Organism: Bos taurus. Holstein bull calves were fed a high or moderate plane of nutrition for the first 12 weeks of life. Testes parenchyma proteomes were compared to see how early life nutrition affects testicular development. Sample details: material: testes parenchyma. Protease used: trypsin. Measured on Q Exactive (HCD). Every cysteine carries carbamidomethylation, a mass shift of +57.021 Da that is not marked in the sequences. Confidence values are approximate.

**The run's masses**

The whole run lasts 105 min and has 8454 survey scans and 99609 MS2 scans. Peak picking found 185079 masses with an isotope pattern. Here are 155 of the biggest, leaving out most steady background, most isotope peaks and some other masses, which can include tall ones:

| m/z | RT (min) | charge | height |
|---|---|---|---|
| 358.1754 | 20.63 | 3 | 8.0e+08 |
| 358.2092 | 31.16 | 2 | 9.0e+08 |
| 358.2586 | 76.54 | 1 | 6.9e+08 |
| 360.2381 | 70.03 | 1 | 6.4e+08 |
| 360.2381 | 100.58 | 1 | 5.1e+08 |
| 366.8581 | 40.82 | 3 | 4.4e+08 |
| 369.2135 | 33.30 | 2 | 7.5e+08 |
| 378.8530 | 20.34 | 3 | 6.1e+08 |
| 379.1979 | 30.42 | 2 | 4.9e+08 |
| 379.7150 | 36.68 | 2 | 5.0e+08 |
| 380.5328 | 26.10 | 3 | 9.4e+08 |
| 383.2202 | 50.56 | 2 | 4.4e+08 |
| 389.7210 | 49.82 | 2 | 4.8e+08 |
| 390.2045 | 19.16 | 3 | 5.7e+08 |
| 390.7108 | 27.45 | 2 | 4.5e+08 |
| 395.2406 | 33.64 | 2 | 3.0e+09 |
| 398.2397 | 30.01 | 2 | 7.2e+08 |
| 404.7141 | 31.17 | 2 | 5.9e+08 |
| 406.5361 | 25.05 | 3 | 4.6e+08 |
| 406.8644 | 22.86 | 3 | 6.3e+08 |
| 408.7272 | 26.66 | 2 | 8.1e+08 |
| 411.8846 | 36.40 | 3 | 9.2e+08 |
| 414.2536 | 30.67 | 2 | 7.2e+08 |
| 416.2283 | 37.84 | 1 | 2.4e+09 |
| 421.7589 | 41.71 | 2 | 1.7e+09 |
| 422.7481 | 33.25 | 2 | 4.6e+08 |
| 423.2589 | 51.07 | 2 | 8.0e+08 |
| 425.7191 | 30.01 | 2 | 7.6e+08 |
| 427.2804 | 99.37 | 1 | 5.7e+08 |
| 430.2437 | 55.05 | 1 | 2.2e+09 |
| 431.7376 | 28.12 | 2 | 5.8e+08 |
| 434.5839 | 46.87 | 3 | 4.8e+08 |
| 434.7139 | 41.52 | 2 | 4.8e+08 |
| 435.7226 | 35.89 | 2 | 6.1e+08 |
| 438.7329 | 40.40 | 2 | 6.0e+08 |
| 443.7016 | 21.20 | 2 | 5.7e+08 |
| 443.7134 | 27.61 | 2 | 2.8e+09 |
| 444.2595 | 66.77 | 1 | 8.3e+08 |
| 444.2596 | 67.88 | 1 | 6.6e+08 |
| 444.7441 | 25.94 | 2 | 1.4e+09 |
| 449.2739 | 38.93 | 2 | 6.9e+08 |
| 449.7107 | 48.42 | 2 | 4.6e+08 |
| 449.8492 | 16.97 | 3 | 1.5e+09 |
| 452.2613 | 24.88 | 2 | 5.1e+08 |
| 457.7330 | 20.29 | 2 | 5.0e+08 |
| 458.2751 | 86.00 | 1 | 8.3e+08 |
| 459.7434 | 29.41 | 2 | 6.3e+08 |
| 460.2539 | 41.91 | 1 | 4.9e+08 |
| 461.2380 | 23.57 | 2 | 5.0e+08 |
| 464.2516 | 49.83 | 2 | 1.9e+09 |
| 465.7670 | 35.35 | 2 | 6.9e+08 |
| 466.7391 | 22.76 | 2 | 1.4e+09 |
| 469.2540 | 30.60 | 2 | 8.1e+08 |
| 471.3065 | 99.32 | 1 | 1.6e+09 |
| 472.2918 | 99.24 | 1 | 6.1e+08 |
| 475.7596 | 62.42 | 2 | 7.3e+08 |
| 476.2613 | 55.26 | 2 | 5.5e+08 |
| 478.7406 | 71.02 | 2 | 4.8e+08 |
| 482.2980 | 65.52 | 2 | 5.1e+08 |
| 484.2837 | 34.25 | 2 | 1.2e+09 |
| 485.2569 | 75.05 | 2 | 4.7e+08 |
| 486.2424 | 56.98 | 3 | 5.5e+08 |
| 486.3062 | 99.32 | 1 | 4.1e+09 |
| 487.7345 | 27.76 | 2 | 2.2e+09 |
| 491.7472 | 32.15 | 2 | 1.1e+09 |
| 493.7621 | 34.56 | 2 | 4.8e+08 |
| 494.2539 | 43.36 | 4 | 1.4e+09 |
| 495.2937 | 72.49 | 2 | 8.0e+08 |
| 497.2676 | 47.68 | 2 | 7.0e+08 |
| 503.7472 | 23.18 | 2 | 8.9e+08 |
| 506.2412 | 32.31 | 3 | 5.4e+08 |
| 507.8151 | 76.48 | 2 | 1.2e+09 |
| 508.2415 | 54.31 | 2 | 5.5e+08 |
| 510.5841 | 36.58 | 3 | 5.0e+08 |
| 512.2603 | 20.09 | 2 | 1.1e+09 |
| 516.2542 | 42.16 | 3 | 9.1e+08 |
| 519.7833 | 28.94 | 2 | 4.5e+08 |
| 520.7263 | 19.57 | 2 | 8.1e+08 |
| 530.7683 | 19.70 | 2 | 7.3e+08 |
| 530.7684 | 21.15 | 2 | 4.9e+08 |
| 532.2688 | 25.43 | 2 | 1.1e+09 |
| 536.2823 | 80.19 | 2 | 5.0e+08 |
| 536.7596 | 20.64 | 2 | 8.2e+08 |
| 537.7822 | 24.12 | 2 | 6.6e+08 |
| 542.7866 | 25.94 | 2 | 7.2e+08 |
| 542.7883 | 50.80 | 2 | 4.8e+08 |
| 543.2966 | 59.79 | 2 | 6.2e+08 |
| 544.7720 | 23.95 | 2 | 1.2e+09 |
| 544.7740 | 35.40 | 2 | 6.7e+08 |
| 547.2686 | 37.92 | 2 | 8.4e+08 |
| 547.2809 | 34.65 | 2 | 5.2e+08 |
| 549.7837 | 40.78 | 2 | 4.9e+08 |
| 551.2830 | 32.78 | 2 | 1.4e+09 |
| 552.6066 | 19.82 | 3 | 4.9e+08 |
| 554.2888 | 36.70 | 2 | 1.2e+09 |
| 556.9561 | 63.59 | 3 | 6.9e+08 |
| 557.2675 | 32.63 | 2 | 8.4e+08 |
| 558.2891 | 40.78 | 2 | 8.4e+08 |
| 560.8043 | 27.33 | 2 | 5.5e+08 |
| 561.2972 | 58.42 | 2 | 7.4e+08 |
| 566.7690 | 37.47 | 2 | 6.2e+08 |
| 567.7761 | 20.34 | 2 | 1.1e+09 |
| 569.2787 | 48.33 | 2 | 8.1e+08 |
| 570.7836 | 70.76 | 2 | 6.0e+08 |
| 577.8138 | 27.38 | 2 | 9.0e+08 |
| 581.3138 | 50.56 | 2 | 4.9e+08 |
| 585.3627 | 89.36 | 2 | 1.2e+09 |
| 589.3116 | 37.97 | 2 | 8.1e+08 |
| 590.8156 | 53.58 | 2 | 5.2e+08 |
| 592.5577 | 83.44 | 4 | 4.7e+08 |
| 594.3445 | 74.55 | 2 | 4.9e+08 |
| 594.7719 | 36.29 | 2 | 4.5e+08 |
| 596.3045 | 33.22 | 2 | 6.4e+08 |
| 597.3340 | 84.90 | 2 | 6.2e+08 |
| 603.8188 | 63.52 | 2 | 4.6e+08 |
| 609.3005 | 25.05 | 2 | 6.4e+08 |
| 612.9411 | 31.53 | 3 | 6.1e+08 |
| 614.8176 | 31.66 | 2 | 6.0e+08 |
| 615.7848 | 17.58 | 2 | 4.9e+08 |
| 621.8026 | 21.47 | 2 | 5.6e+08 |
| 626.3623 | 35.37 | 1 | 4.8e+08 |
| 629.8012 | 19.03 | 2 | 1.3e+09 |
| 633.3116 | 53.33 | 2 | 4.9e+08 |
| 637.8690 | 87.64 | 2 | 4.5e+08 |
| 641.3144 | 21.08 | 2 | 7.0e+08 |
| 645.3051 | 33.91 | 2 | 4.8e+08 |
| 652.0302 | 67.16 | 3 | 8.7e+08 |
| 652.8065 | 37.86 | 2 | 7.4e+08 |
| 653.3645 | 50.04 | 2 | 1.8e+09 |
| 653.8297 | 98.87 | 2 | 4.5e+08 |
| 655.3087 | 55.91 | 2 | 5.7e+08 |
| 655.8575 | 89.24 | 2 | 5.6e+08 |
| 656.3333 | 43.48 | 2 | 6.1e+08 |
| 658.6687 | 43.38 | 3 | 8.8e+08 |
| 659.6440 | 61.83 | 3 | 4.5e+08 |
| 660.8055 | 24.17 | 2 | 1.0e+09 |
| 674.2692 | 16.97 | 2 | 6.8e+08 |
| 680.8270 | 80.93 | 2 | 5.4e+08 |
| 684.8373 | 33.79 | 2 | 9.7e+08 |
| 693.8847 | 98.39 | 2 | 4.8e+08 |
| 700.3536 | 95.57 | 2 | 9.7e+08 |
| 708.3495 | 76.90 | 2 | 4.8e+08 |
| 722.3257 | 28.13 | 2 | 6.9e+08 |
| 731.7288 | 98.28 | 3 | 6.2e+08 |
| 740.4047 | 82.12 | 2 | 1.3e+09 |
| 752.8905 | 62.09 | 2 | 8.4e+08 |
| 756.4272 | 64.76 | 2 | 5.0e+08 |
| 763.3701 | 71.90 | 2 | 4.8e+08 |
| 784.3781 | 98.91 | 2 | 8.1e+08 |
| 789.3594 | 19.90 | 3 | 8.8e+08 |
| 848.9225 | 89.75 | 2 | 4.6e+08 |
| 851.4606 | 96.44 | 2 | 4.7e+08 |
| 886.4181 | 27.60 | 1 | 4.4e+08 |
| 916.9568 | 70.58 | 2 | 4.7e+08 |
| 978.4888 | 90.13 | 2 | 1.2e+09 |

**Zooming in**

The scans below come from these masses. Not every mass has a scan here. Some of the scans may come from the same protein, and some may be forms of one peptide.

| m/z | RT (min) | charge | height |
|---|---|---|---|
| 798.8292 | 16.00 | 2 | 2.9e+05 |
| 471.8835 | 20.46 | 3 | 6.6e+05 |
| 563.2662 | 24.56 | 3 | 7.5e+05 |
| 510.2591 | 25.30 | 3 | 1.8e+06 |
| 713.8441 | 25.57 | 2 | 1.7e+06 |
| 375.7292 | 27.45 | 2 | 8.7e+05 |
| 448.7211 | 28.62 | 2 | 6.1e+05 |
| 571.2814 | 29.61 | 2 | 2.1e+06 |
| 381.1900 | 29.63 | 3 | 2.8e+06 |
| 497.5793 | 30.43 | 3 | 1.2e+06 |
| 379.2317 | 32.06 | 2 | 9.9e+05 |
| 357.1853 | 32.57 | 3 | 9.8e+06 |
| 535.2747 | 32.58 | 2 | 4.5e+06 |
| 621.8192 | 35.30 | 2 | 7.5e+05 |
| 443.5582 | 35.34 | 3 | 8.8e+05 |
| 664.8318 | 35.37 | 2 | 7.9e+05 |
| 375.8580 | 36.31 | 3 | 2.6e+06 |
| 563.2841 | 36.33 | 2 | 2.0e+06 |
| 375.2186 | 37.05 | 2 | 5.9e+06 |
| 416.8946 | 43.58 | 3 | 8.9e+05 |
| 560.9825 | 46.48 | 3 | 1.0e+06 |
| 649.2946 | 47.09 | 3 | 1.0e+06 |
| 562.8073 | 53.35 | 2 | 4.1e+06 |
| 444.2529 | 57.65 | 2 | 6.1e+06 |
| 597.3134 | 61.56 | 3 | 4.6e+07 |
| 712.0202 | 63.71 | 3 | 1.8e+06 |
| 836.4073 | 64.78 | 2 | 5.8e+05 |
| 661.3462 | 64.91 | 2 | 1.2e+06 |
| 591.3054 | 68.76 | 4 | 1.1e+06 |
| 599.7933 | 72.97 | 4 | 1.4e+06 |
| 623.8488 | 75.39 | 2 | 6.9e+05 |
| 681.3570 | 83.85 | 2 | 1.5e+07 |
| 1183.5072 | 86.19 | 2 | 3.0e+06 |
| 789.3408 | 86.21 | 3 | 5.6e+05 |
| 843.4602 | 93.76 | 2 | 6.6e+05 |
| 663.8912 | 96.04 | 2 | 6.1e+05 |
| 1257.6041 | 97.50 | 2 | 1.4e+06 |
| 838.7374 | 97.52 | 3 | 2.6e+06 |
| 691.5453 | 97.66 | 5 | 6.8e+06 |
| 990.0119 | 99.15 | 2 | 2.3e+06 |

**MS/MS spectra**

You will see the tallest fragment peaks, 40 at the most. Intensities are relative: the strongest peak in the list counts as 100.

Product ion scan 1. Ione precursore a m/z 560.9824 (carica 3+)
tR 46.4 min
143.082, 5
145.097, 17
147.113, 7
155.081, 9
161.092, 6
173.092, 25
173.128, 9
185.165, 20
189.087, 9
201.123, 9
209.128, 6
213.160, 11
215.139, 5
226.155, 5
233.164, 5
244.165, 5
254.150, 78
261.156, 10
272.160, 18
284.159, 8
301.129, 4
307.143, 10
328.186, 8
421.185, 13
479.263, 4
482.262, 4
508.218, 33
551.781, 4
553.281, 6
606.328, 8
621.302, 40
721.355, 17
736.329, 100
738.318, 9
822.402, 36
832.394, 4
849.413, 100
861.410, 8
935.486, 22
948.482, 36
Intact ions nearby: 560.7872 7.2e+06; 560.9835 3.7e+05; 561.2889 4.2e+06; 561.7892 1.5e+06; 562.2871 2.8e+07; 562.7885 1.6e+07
Peptide call: LLSQHHQVPIHFPK (possible, 55%); alternatively something else (possible, 45%)
Source protein: Glutathione S-transferase kappa (GSTK1, A0AAA9TW47), if the peptide is right
Explained peaks:
147.113 → y1
244.165 → y2
226.155 → y2-H2O
Another precursor seems to contribute: ATVLDLSCNK [z=2] - b2 173.092, y2 261.156, b3 272.160, y3 421.185, y4 508.218, y5 621.302, y6 736.329, y7 849.413, y8 948.482

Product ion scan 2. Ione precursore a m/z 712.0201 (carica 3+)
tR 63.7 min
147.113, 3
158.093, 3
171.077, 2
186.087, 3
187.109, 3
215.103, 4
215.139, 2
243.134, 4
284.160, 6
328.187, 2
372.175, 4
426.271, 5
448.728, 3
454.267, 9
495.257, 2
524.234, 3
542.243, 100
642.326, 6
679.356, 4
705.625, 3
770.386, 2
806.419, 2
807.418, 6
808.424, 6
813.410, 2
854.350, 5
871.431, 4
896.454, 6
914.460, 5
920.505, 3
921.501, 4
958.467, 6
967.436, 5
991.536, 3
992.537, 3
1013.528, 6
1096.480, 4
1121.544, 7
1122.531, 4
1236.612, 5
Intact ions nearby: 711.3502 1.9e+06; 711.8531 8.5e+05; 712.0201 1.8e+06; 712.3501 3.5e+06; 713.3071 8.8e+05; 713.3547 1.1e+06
Peptide call: IEDREGITVYSTQFGGYAK (confident, 99%)
Source protein: Heme-binding protein 1 (HEBP1, Q148C9)
Explained peaks:
147.113 → y1
495.257 → y5
642.326 → y6
770.386 → y7
871.431 → y8
958.467 → y9
243.134 → b2
813.410 → b7
914.460 → b8
1013.528 → b9
896.454 → b8-H2O
448.728 → b8-H2O(2+)
215.139 → a2

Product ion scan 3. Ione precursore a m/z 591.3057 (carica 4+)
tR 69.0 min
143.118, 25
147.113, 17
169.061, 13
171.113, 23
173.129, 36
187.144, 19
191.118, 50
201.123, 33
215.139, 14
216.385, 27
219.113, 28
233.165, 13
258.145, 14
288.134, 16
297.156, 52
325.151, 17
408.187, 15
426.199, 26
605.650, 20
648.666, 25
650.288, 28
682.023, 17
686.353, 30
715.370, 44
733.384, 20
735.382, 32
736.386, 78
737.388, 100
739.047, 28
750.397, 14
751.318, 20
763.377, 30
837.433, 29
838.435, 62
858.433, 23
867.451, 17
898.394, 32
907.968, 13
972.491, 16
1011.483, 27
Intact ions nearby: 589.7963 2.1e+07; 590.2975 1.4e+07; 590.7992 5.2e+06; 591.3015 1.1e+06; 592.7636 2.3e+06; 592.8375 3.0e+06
Peptide call: FATVEVTDKPVDEALREAM[Oxidation]PK (probable, 90%)
Source protein: Heme-binding protein 1 (HEBP1, Q148C9)
Explained peaks:
147.113 → y1
686.353 → y12(2+)
750.397 → y13(2+)
858.433 → y15(2+)
907.968 → y16(2+)
605.650 → y16(3+)
972.491 → y17(2+)
648.666 → y17(3+)
715.370 → y19(3+)
739.047 → y20(3+)
219.113 → b2
191.118 → a2

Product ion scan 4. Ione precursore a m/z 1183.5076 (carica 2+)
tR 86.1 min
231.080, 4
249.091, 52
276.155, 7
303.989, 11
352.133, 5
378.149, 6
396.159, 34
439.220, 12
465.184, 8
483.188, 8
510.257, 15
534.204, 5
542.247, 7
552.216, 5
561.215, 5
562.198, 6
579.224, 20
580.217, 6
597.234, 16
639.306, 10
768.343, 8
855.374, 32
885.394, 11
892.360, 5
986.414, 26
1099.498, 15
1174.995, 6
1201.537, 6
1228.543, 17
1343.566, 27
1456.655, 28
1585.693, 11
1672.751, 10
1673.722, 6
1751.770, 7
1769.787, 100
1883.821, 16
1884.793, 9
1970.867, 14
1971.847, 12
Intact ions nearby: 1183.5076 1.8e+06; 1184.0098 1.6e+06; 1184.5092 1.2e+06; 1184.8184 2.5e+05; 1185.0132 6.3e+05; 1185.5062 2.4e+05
Peptide call: M[Oxidation]TFSNPSELDELMSEEAYEK (confident, 99%)
Source protein: Glycine cleavage system H protein, mitochondrial (GCSH, P20821)
Explained peaks:
276.155 → y2
439.220 → y3
510.257 → y4
768.343 → y6
855.374 → y7
986.414 → y8
1099.498 → y9
1228.543 → y10
1343.566 → y11
1456.655 → y12
1585.693 → y13
1769.787 → y15
885.394 → y15(2+)
1883.821 → y16
1970.867 → y17
249.091 → b2
396.159 → b3
483.188 → b4
597.234 → b5
1751.770 → y15-H2O
231.080 → b2-H2O
378.149 → b3-H2O
465.184 → b4-H2O
579.224 → b5-H2O
892.360 → b8-H2O
1174.995 → prec-NH3(2+)
542.247 → PSELD internal

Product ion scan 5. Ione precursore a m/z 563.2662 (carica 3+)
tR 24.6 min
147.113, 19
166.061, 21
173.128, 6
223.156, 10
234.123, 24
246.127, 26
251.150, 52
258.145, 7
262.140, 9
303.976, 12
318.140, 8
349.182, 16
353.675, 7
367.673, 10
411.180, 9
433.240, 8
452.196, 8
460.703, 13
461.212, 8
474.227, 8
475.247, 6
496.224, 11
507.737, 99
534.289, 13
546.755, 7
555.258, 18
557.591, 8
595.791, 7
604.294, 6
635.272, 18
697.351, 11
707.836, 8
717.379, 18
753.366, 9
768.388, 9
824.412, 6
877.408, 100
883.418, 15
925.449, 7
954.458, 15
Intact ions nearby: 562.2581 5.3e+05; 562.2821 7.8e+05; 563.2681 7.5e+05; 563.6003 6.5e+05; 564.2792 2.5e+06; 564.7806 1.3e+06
Peptide call: CLSHHVADAYTSAQK (confident, 99%)
Source protein: TOR1AIP2 protein (TOR1AIP2, A5PKH0)
Explained peaks:
147.113 → y1
433.240 → y4
534.289 → y5
697.351 → y6
349.182 → y6(2+)
768.388 → y7
883.418 → y8
954.458 → y9
595.791 → y11(2+)
707.836 → y13(2+)
635.272 → b5
318.140 → b5(2+)
367.673 → b6(2+)
460.703 → b8(2+)
496.224 → b9(2+)
258.145 → y2-NH3
246.127 → a2
557.591 → prec-NH3(3+)

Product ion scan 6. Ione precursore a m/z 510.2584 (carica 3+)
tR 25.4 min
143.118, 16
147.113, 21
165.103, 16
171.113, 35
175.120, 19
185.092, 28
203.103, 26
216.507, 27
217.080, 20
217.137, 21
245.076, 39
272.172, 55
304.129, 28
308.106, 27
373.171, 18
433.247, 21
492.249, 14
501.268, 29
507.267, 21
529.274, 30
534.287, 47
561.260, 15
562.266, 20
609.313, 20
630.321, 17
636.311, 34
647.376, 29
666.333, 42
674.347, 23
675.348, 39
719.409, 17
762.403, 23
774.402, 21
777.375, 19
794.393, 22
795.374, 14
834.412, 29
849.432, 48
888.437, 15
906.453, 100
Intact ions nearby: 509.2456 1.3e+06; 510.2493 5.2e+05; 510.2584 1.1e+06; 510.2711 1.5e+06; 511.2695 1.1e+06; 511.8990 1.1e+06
Peptide call: HGVNVEVQGPHEAR (probable, 90%)
Source protein: Putative helicase MOV-10 (MOV10, Q0V8H6)
Explained peaks:
175.120 → y1
609.313 → y5
666.333 → y6
794.393 → y7
507.267 → b5
636.311 → b6
777.375 → y7-NH3

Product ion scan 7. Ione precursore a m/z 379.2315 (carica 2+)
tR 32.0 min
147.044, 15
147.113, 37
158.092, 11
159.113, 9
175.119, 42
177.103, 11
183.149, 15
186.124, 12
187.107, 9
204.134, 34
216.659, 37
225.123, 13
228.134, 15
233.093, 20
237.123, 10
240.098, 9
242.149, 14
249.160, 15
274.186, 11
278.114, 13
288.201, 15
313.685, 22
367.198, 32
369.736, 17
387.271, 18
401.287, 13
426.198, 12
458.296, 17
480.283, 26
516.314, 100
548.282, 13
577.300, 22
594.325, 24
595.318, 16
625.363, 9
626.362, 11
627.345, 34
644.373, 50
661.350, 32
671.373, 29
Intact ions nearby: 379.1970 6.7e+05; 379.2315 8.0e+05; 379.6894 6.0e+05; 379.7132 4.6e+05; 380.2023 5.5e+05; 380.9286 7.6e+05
Peptide call: LAGEVLR (confident, 99%)
Source protein: Nitric oxide synthase, inducible (NOS2, Q27995)
Explained peaks:
175.119 → y1
288.201 → y2
387.271 → y3
516.314 → y4
644.373 → y6
242.149 → b3
158.092 → y1-NH3
626.362 → y6-H2O
627.345 → y6-NH3
313.685 → y6-H2O(2+)

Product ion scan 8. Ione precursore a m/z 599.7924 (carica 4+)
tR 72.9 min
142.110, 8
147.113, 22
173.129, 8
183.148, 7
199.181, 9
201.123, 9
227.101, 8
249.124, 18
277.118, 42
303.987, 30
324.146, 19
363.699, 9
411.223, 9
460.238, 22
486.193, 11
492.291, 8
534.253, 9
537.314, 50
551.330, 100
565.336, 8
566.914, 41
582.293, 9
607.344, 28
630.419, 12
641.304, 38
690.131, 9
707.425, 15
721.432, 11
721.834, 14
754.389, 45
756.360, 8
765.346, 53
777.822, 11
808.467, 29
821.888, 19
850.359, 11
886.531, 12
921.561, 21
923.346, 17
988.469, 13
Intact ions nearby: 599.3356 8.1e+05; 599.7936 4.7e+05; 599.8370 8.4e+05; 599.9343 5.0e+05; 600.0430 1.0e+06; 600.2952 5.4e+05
Peptide call: GDHLFALLSSETHHEDPVTYK (probable, 90%)
Source protein: Putative helicase MOV-10 (MOV10, Q0V8H6)
Explained peaks:
147.113 → y1
411.223 → y3
607.344 → y5
988.469 → y8
721.834 → y12(2+)
765.346 → y13(2+)
821.888 → y14(2+)
641.304 → b6
754.389 → b7

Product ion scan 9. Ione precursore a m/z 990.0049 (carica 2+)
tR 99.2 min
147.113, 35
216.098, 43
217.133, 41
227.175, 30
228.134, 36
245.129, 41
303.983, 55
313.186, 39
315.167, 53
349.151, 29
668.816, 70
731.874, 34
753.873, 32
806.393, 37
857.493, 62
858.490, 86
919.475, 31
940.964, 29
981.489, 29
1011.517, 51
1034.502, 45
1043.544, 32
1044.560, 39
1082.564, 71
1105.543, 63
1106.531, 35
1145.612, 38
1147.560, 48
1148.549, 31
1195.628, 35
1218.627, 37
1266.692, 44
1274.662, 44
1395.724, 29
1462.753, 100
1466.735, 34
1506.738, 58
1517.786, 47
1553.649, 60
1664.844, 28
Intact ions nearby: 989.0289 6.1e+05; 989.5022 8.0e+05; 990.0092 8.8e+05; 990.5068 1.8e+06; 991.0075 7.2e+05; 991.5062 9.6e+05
Peptide call: NSLFGSVETWPWQ[Deamidated]VLSK (likely, 70%); alternatively something else (unlikely, 30%)
Source protein: Heme-binding protein 1 (HEBP1, Q148C9), if the peptide is right
Explained peaks:
147.113 → y1
858.490 → y7
1044.560 → y8
1145.612 → y9
1274.662 → y10
1517.786 → y13
1664.844 → y14
315.167 → b3
981.489 → prec-NH3(2+)

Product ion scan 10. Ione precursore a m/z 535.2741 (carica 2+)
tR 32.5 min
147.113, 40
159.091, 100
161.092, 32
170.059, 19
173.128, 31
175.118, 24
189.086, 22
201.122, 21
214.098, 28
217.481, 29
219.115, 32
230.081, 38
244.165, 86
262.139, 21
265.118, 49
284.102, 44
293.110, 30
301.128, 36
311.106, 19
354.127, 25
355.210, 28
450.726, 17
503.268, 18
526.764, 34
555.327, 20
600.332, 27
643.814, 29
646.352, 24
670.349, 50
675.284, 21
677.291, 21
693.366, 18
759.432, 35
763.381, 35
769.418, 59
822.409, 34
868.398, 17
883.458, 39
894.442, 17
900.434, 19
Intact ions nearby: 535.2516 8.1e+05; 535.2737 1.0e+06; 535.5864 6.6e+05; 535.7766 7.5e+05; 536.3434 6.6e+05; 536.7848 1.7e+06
Peptide call: WNVDTVHAK (confident, 99%)
Source protein: Parvin alpha (PARVA, A0AAA9T4W6)
Explained peaks:
147.113 → y1
355.210 → y3
555.327 → y5
670.349 → y6
769.418 → y7
883.458 → y8
301.128 → b2
201.122 → y2-NH3
284.102 → b2-NH3
526.764 → prec-NH3(2+)
159.091 → immonium W

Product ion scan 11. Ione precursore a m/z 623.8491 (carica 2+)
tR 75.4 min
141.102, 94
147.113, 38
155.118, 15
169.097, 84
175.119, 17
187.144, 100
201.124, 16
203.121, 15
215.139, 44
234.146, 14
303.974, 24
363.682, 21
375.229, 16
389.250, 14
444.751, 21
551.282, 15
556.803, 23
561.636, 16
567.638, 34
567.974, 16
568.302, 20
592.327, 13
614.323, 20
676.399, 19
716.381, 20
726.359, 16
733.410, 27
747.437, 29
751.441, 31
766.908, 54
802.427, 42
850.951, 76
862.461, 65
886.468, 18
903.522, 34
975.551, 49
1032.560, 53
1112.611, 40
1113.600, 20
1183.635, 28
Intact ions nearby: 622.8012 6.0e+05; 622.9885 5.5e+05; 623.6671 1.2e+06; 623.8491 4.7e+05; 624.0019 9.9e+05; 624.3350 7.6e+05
Peptide call: TLEGLSDLSAIK (probable, 90%)
Source protein: Protein inhibitor of activated STAT 2 (PIAS2, A0A3Q1LW44)
Explained peaks:
147.113 → y1
733.410 → y7
903.522 → y9
1032.560 → y10
215.139 → b2
716.381 → y7-NH3
187.144 → a2

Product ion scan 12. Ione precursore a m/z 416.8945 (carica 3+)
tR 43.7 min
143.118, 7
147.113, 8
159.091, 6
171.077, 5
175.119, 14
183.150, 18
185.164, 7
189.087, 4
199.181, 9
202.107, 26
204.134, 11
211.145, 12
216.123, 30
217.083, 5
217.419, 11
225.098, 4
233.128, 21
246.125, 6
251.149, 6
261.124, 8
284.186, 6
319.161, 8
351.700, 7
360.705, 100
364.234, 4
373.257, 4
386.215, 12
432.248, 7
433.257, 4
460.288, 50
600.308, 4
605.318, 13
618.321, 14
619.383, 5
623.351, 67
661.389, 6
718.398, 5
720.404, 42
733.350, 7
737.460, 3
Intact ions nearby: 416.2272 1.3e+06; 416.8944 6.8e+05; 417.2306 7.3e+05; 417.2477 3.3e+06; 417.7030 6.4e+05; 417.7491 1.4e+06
Peptide call: SHPTILDVPNR (probable, 90%)
Source protein: Putative helicase MOV-10 (MOV10, Q0V8H6)
Explained peaks:
175.119 → y1
386.215 → y3
600.308 → y5
225.098 → b2
Another precursor seems to contribute: TDWLDGK [z=2] - y1 147.113, y2 204.134, b2 217.083, y3 319.161, y4 432.248, y5 618.321, y6 733.350

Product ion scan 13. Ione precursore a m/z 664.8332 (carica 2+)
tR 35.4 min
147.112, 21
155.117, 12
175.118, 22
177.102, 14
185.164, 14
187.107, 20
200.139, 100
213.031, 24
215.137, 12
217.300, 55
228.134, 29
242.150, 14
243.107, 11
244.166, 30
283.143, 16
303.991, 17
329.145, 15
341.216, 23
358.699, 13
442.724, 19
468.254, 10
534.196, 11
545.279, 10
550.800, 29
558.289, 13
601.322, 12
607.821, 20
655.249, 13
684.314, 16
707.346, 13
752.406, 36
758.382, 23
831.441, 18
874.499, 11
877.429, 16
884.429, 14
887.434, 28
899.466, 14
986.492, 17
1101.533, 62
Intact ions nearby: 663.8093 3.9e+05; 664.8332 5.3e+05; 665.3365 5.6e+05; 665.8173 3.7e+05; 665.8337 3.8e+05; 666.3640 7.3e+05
Peptide call: NIDSFGQVSHPK (confident, 99%)
Source protein: Spermatogenesis associated serine rich 2 (SPATS2, F1MK70)
Explained peaks:
147.112 → y1
244.166 → y2
468.254 → y4
752.406 → y7
899.466 → y8
986.492 → y9
1101.533 → y10
607.821 → y11(2+)
228.134 → b2
200.139 → a2

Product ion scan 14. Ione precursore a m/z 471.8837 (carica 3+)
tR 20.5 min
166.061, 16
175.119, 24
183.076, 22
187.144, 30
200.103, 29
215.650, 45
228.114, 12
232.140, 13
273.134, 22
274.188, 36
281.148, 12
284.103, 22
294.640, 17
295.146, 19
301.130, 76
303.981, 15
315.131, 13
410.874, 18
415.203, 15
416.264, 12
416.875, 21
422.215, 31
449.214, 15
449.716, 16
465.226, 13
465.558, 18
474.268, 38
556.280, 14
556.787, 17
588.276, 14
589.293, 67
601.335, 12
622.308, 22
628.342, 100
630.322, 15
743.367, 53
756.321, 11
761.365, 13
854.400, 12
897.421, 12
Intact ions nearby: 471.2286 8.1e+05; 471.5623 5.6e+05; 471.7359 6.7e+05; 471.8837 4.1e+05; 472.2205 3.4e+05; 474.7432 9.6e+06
Peptide call: HNISHMSM[Oxidation]DVAR (possible, 40%); alternatively HNISHM[Oxidation]SMDVAR (unlikely, 20%); alternatively something else (possible, 40%)
Source protein: WD repeat and FYVE domain-containing protein 1 (WDFY1, Q2KIY3), if the peptide is right
Explained peaks (top candidate):
175.119 → y1
589.293 → b5
295.146 → b5(2+)
630.322 → y6-CH4SO
761.365 → y7-CH4SO

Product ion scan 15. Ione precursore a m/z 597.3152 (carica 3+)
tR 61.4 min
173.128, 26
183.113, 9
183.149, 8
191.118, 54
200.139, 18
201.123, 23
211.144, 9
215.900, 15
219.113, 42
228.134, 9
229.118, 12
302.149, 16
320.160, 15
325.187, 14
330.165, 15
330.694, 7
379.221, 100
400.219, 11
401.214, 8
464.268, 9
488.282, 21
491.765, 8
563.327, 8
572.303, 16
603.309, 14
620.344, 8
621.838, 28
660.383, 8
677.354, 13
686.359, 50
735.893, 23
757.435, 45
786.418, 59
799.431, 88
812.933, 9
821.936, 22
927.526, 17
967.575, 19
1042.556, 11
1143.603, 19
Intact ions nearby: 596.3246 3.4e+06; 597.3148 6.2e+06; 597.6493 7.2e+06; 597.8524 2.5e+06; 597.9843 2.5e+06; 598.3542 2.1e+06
Compared with scan 3, the neutral mass is about 572.27 Da lighter. Shared peaks include scan 3's b2. Moved by the same mass, divided by the ion's charge: scan 3's y12(2+) to 400.219 (y7(2+) here), y13(2+) to 464.268 (y8(2+) here), y15(2+) to 572.303 (y10(2+) here), y16(2+) to 621.838 (y11(2+) here), y17(2+) to 686.359 (y12(2+) here).
Peptide call: FATVEVTDKPVDEALR (confident, 99%)
Source protein: Heme-binding protein 1 (HEBP1, Q148C9)
Explained peaks:
488.282 → y4
603.309 → y5
799.431 → y7
400.219 → y7(2+)
927.526 → y8
464.268 → y8(2+)
1042.556 → y9
1143.603 → y10
572.303 → y10(2+)
621.838 → y11(2+)
686.359 → y12(2+)
735.893 → y13(2+)
786.418 → y14(2+)
821.936 → y15(2+)
219.113 → b2
320.160 → b3
677.354 → y12-H2O(2+)
812.933 → y15-H2O(2+)
302.149 → b3-H2O
401.214 → b4-H2O
191.118 → a2
173.128 → TV-CO internal
183.113 → TV-H2O internal
201.123 → TV internal
229.118 → VE internal
330.165 → TVE internal
Another precursor seems to contribute: NLPLPPPPPPR [z=2] - b2 228.134, b3 325.187, y5 563.327, y6 660.383, y7 757.435, y9 967.575

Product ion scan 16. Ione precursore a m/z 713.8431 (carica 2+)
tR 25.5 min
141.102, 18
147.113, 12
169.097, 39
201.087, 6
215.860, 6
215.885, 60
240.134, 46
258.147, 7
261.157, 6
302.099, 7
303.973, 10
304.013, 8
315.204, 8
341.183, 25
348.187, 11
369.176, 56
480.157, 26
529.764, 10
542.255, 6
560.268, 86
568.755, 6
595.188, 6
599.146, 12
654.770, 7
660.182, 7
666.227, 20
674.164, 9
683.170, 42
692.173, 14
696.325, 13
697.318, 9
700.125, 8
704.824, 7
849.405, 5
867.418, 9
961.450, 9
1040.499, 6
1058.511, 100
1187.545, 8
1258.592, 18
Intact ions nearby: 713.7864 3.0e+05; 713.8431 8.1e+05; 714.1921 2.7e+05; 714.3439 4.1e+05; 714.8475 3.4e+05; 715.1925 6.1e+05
Peptide call: PAAEPSNSIPDSNK (confident, 99%)
Source protein: Spermatogenesis associated serine rich 2 (SPATS2, F1MK70)
Explained peaks:
147.113 → y1
261.157 → y2
348.187 → y3
560.268 → y5
961.450 → y9
1058.511 → y10
529.764 → y10(2+)
1187.545 → y11
1258.592 → y12
169.097 → b2
240.134 → b3
369.176 → b4
867.418 → b9
542.255 → y5-H2O
1040.499 → y10-H2O
849.405 → b9-H2O
141.102 → a2
341.183 → a4
201.087 → AE internal

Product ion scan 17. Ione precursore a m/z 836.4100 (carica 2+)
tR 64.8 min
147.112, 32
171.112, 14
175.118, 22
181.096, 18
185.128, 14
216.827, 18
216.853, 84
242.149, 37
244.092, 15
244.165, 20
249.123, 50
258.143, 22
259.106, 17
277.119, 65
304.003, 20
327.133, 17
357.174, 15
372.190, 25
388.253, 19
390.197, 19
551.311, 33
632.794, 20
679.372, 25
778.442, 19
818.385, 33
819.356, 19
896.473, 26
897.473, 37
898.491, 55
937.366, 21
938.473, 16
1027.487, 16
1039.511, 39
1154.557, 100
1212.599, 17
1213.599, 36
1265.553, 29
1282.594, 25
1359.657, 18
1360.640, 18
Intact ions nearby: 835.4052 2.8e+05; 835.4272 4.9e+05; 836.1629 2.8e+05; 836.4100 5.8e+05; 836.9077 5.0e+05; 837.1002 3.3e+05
Peptide call: EFLQDTCVQYIQK (confident, 99%)
Source protein: Endothelial protein C receptor (PROCR, Q28105)
Explained peaks:
147.112 → y1
388.253 → y3
551.311 → y4
679.372 → y5
778.442 → y6
938.473 → y7
1039.511 → y8
1154.557 → y9
1282.594 → y10
277.119 → b2
390.197 → b3
258.143 → y2-NH3
1265.553 → y10-NH3
632.794 → y10-H2O(2+)
259.106 → b2-H2O
372.190 → b3-H2O
249.123 → a2
242.149 → LQ internal
244.092 → QD internal
357.174 → LQD internal

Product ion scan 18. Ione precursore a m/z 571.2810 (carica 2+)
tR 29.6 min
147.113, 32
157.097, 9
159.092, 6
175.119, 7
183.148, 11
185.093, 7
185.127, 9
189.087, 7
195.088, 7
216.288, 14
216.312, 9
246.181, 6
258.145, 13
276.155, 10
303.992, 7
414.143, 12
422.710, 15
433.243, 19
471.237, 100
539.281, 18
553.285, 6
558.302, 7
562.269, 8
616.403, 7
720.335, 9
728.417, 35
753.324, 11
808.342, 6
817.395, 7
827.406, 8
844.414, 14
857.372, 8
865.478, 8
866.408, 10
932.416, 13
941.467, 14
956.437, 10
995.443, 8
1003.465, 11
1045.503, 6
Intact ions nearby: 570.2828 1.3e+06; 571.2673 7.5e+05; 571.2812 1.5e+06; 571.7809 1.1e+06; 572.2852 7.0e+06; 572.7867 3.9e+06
Peptide call: M[Oxidation]EHPELLEK (confident, 99%)
Source protein: Glutathione S-transferase kappa (GSTK1, A0AAA9TW47)
Explained peaks:
147.113 → y1
276.155 → y2
728.417 → y6
865.478 → y7
433.243 → y7(2+)
414.143 → b3
753.324 → b6
866.408 → b7
995.443 → b8
258.145 → y2-H2O
539.281 → prec-CH4SO(2+)

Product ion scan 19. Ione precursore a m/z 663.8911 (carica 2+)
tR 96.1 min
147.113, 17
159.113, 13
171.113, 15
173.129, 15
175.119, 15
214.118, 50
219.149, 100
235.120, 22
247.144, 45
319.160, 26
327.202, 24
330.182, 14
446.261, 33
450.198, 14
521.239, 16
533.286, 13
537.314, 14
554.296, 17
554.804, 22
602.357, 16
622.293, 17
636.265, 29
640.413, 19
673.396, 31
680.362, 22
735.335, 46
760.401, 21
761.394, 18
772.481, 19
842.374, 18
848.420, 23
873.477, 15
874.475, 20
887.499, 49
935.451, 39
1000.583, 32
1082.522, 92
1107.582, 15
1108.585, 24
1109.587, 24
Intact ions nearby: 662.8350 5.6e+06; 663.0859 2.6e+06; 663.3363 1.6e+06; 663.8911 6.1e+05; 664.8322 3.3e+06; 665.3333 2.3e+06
Peptide call: VNILDVASGAVLR (confident, 99%)
Source protein: Transducin beta-like protein 3 (TBL3, Q2KJJ5)
Explained peaks:
175.119 → y1
602.357 → y6
673.396 → y7
772.481 → y8
887.499 → y9
1000.583 → y10
214.118 → b2
327.202 → b3
537.314 → b5-H2O

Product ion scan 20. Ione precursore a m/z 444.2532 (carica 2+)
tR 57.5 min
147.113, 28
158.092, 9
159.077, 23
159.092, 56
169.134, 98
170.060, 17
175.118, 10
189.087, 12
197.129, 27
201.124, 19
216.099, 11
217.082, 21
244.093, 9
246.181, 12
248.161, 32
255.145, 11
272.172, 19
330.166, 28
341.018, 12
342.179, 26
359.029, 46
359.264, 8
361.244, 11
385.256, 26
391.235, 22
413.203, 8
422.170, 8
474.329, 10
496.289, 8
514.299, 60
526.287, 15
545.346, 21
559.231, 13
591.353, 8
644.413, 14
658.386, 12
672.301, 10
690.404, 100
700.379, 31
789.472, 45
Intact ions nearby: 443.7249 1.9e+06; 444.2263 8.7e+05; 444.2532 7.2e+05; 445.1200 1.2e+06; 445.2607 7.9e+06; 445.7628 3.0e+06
Peptide call: NEVWLVK (confident, 99%)
Source protein: Heme-binding protein 1 (HEBP1, Q148C9)
Explained peaks:
147.113 → y1
246.181 → y2
359.264 → y3
545.346 → y4
644.413 → y5
244.093 → b2
216.099 → a2
159.092 → immonium W

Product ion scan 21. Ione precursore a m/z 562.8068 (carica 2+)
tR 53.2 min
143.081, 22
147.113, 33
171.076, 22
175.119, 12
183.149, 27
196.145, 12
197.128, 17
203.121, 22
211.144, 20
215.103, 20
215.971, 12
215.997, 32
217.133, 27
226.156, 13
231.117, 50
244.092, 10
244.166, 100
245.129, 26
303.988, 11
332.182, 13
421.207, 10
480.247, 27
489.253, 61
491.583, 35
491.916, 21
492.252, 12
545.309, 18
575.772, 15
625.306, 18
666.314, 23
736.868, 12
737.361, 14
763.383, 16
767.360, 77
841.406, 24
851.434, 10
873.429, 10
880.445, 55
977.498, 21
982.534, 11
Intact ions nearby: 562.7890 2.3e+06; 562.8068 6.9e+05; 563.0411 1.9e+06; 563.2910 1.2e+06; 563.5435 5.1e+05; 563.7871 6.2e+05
Peptide call: AASGQGLHVTAL (possible, 60%); alternatively something else (possible, 40%)
Source protein: Protein tyrosine phosphatase receptor type C-associated protein (PTPRCAP, Q1RMJ1), if the peptide is right
Explained peaks:
982.534 → y10
143.081 → b2

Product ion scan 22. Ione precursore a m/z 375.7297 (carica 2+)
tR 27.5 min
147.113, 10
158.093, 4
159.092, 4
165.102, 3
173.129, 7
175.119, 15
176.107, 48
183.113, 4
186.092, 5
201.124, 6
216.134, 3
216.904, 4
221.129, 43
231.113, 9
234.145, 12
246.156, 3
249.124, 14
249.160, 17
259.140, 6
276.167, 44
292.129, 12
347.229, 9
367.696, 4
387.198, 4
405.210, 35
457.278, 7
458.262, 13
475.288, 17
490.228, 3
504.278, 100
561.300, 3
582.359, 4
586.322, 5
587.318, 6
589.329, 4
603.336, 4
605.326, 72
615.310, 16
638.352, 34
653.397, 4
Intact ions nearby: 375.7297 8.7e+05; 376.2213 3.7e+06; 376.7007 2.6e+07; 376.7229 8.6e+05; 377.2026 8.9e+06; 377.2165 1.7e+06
Peptide call: APGPALPK (probable, 90%)
Source protein: Adenosine deaminase RNA specific B1 (ADARB1, A0AAA9SKM0)
Explained peaks:
147.113 → y1
582.359 → y6

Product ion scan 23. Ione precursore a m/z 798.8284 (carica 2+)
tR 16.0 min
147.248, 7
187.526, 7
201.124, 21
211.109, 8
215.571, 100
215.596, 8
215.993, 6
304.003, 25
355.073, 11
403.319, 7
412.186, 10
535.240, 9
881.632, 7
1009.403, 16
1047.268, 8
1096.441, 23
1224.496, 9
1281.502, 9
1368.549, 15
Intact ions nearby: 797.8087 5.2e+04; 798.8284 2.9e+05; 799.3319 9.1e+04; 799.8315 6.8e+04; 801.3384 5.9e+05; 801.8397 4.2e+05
Peptide call: EVSGGASSEEESGEDK (probable, 90%)
Source protein: HRC protein (HRC, A6QQD7)
Explained peaks:
535.240 → y5
1009.403 → y9
1096.441 → y10
1224.496 → y12
1368.549 → y14
211.109 → b2-H2O
412.186 → b5-H2O
201.124 → a2

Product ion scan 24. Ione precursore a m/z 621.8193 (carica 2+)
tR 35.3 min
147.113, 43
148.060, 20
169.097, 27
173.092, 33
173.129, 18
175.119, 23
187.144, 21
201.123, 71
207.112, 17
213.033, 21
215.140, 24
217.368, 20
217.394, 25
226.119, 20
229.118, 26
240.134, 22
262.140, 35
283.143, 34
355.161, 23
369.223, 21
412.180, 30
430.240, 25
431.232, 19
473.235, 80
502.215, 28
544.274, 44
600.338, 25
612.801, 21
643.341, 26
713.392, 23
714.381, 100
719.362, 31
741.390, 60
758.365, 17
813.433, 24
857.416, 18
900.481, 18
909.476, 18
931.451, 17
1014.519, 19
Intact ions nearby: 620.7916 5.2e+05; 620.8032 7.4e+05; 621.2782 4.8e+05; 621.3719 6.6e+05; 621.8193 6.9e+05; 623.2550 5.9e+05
Peptide call: DINSVAVAPNDK (confident, 99%)
Source protein: Transducin beta-like protein 3 (TBL3, Q2KJJ5)
Explained peaks:
147.113 → y1
262.140 → y2
473.235 → y4
544.274 → y5
643.341 → y6
714.381 → y7
900.481 → y9
1014.519 → y10
229.118 → b2
412.180 → b4-H2O
201.123 → a2
169.097 → AP internal

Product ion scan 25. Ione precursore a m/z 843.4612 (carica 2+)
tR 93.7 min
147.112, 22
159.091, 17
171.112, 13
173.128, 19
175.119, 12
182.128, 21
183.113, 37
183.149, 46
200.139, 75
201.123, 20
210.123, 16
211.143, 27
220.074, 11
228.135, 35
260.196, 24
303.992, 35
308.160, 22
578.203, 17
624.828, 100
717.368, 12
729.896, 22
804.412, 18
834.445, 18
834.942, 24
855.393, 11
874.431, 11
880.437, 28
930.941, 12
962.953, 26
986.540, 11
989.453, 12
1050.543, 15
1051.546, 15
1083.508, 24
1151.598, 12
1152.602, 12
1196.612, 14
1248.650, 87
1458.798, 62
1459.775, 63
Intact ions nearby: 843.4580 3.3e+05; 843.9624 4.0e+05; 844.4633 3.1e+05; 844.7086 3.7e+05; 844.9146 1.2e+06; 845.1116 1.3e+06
Peptide call: QVPLPTGIYNLDDLK (confident, 99%)
Source protein: General transcription and DNA repair factor IIH helicase subunit XPD (ERCC2, A6QLJ0)
Explained peaks:
147.112 → y1
260.196 → y2
717.368 → y6
880.437 → y7
1050.543 → y9
1151.598 → y10
1248.650 → y11
624.828 → y11(2+)
1458.798 → y13
729.896 → y13(2+)
228.135 → b2
210.123 → b2-H2O
308.160 → b3-NH3
200.139 → a2
834.445 → prec-H2O(2+)
834.942 → prec-NH3(2+)
171.112 → GI internal
183.149 → PL-CO internal
211.143 → PL internal
1051.546 → y9 iso1
1152.602 → y10 iso1

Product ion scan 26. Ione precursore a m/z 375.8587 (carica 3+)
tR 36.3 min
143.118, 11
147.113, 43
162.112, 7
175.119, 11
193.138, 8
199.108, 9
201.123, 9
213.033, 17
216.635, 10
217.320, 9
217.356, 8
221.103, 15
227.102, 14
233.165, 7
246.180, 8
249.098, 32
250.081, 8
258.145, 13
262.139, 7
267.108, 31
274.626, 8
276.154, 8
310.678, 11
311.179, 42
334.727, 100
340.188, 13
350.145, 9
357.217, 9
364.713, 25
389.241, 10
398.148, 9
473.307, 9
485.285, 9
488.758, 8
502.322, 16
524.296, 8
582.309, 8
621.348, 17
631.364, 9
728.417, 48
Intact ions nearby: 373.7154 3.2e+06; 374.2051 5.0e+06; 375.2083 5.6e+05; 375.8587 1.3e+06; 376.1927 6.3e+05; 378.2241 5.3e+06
Compared with scan 18, this peptide measures about 15.99 Da lighter. Recurring here: scan 18's y1, y2 and y6. Moved by the same mass: scan 18's b3 to 398.148.
Peptide call: MEHPELLEK (confident, 99%)
Source protein: Glutathione S-transferase kappa (GSTK1, A0AAA9TW47)
Explained peaks:
147.113 → y1
276.154 → y2
389.241 → y3
502.322 → y4
631.364 → y5
728.417 → y6
364.713 → y6(2+)
398.148 → b3
258.145 → y2-H2O
488.758 → y8-H2O(2+)
340.188 → PEL internal
582.309 → PELLE internal

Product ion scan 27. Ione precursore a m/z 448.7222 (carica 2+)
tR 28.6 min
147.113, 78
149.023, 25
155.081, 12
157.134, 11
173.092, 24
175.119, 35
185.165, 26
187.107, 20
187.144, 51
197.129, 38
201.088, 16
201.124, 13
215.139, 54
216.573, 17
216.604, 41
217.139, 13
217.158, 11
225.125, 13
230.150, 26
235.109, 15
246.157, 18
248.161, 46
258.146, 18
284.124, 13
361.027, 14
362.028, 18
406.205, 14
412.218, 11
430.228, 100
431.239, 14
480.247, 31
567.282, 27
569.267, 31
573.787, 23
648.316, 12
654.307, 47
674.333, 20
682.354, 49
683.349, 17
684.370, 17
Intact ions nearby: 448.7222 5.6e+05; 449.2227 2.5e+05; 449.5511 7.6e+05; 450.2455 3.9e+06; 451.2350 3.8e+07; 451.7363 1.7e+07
Peptide call: ELSSGFEK (confident, 99%)
Source protein: TOR1AIP2 protein (TOR1AIP2, A5PKH0)
Explained peaks:
147.113 → y1
480.247 → y4
567.282 → y5
654.307 → y6
258.146 → y2-H2O
406.205 → y3-NH3
225.125 → b2-H2O
215.139 → a2

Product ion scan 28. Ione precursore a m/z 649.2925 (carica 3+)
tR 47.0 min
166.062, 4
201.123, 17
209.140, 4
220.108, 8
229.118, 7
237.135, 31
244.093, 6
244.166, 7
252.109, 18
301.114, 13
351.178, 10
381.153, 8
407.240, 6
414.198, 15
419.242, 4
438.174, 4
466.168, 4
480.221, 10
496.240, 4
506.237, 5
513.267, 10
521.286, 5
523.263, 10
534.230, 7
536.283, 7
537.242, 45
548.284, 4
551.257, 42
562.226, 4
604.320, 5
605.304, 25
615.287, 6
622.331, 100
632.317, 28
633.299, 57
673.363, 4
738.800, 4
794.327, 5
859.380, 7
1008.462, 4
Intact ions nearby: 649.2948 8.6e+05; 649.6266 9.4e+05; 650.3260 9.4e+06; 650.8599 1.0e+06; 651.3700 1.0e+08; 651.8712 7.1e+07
Peptide call: DILQSCHTSEECELPK (probable, 90%)
Source protein: Multiple inositol polyphosphate phosphatase 1 (MINPP1, F1N1D8)
Explained peaks:
244.166 → y2
738.800 → y12(2+)
859.380 → y14(2+)
229.118 → b2
794.327 → y13-NH3(2+)
201.123 → a2

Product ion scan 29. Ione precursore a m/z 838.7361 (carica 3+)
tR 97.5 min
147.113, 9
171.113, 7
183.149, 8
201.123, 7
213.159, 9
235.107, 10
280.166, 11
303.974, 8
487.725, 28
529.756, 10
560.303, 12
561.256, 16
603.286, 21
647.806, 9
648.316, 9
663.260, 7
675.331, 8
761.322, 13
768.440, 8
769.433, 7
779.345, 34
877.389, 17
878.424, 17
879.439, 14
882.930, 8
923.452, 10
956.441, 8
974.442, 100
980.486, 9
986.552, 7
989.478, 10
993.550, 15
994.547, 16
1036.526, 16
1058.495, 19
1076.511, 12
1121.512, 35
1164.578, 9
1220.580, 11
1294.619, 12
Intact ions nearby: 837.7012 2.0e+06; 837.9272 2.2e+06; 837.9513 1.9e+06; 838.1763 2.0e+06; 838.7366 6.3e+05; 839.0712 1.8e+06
Peptide call: GLGM[Oxidation]GM[Oxidation]TVPISFAVFPSDDGDLQK (probable, 90%)
Source protein: Heme-binding protein 1 (HEBP1, Q148C9)
Explained peaks:
147.113 → y1
560.303 → y5
675.331 → y6
877.389 → y8
974.442 → y9
487.725 → y9(2+)
1121.512 → y10
561.256 → y10(2+)
1220.580 → y11
171.113 → b2
779.345 → b8
989.478 → b10
1076.511 → b11
1294.619 → b13
956.441 → y9-H2O
1058.495 → b11-H2O
201.123 → TV internal
235.107 → SF internal

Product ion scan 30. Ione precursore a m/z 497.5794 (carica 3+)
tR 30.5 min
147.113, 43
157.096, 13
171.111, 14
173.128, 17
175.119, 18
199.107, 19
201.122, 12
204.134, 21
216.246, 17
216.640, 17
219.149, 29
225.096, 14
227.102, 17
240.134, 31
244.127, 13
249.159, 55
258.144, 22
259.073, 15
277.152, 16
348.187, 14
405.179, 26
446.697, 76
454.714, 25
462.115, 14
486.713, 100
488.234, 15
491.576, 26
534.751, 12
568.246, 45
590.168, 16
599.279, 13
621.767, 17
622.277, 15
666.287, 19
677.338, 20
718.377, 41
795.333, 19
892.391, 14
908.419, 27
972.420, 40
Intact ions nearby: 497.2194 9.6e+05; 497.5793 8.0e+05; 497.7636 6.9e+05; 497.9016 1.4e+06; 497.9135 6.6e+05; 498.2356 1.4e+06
Peptide call: HSVDRELSSGFEK (possible, 60%); alternatively something else (possible, 40%)
Source protein: TOR1AIP2 protein (TOR1AIP2, A5PKH0), if the peptide is right
Explained peaks:
147.113 → y1
677.338 → y12(2+)
225.096 → b2
534.751 → b10(2+)
258.144 → y2-H2O
599.279 → b11-H2O(2+)
491.576 → prec-H2O(3+)

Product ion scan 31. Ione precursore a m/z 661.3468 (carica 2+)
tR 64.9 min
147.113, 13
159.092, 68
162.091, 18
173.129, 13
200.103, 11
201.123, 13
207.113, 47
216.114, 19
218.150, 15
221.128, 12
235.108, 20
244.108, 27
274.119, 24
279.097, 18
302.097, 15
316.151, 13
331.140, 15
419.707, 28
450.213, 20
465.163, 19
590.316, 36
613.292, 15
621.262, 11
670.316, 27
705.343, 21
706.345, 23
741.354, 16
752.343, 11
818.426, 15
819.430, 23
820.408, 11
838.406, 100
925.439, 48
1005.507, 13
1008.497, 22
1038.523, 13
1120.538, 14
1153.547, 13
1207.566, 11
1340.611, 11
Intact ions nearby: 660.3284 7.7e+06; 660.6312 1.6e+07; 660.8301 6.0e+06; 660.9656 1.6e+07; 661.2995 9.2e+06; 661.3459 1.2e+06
Peptide call: none found
Seems to contain ions of: FSGWYDADLSPAGHEEAK [z=3] - y1 147.113, y2 218.150, b2 235.108, y5 613.292, y6 670.316, y7 741.354, y8 838.406, y9 925.439, y10 1038.523, y11 1153.547

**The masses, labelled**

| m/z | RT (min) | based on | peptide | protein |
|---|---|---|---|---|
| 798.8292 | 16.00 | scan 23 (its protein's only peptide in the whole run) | EVSGGASSEEESGEDK | HRC (rests on one peptide) |
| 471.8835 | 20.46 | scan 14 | HNISHMSM[Oxidation]DVAR (only a guess) | WDFY1, if the peptide is right |
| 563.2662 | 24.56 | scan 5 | CLSHHVADAYTSAQK | TOR1AIP2 |
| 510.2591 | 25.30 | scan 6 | HGVNVEVQGPHEAR | MOV10 |
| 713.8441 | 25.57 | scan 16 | PAAEPSNSIPDSNK | SPATS2 |
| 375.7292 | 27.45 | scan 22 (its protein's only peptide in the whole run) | APGPALPK | ADARB1 (rests on one peptide) |
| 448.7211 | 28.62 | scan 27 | ELSSGFEK | TOR1AIP2 |
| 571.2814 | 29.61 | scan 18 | M[Oxidation]EHPELLEK | GSTK1 |
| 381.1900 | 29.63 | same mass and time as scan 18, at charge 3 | M[Oxidation]EHPELLEK | GSTK1 |
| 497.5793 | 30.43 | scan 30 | HSVDRELSSGFEK (uncertain) | TOR1AIP2, if the peptide is right |
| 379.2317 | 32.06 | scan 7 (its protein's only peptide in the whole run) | LAGEVLR | NOS2 (rests on one peptide) |
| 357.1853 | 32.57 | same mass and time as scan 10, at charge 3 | WNVDTVHAK | PARVA |
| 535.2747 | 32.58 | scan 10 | WNVDTVHAK | PARVA |
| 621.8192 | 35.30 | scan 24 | DINSVAVAPNDK | TBL3 |
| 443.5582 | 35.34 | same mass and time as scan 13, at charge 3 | NIDSFGQVSHPK | SPATS2 |
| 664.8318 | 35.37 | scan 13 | NIDSFGQVSHPK | SPATS2 |
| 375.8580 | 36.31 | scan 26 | MEHPELLEK | GSTK1 |
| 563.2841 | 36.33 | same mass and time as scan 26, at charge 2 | MEHPELLEK | GSTK1 |
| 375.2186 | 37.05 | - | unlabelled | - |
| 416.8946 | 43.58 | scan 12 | SHPTILDVPNR | MOV10 |
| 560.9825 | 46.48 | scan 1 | LLSQHHQVPIHFPK (uncertain) | GSTK1, if the peptide is right |
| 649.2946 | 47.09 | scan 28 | DILQSCHTSEECELPK | MINPP1 |
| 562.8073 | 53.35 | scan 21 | AASGQGLHVTAL (uncertain) | PTPRCAP, if the peptide is right |
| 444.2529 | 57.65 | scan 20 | NEVWLVK | HEBP1 |
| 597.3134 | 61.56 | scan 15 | FATVEVTDKPVDEALR | HEBP1 |
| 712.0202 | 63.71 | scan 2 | IEDREGITVYSTQFGGYAK | HEBP1 |
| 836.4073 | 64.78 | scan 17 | EFLQDTCVQYIQK | PROCR |
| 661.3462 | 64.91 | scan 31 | unlabelled | - |
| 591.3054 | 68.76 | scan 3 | FATVEVTDKPVDEALREAM[Oxidation]PK | HEBP1 |
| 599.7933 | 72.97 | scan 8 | GDHLFALLSSETHHEDPVTYK | MOV10 |
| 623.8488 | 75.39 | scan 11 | TLEGLSDLSAIK | PIAS2 |
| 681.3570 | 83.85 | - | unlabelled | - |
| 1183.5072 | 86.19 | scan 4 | M[Oxidation]TFSNPSELDELMSEEAYEK | GCSH |
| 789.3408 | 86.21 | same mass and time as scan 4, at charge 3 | M[Oxidation]TFSNPSELDELMSEEAYEK | GCSH |
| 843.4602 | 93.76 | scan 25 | QVPLPTGIYNLDDLK | ERCC2 |
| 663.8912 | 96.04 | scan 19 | VNILDVASGAVLR | TBL3 |
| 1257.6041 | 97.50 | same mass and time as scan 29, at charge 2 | GLGM[Oxidation]GM[Oxidation]TVPISFAVFPSDDGDLQK | HEBP1 |
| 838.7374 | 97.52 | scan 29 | GLGM[Oxidation]GM[Oxidation]TVPISFAVFPSDDGDLQK | HEBP1 |
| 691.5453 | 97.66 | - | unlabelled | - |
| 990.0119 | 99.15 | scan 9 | NSLFGSVETWPWQ[Deamidated]VLSK (uncertain) | HEBP1, if the peptide is right |

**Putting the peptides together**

- Scans 2, 3, 15, 20 and 29: 5 peptides of Heme-binding protein 1 (HEBP1, Q148C9). These scans cover residues 41-61, 73-96, 122-140 and 182-188 of its 191 residues. Scan 9 may belong here too.
- Scans 5 and 27: 2 peptides of TOR1AIP2 protein (TOR1AIP2, A5PKH0). These scans cover residues 309-323 and 349-356 of its 469 residues. Scan 30 may belong here too.
- Scans 6, 8 and 12: 3 peptides of Putative helicase MOV-10 (MOV10, Q0V8H6). These scans cover residues 122-135, 394-414 and 734-744 of its 1003 residues.
- Scans 13 and 16: 2 peptides of Spermatogenesis associated serine rich 2 (SPATS2, F1MK70). These scans cover residues 98-111 and 365-376 of its 546 residues.
- Scans 19 and 24: 2 peptides of Transducin beta-like protein 3 (TBL3, Q2KJJ5). These scans cover residues 47-59 and 481-492 of its 800 residues.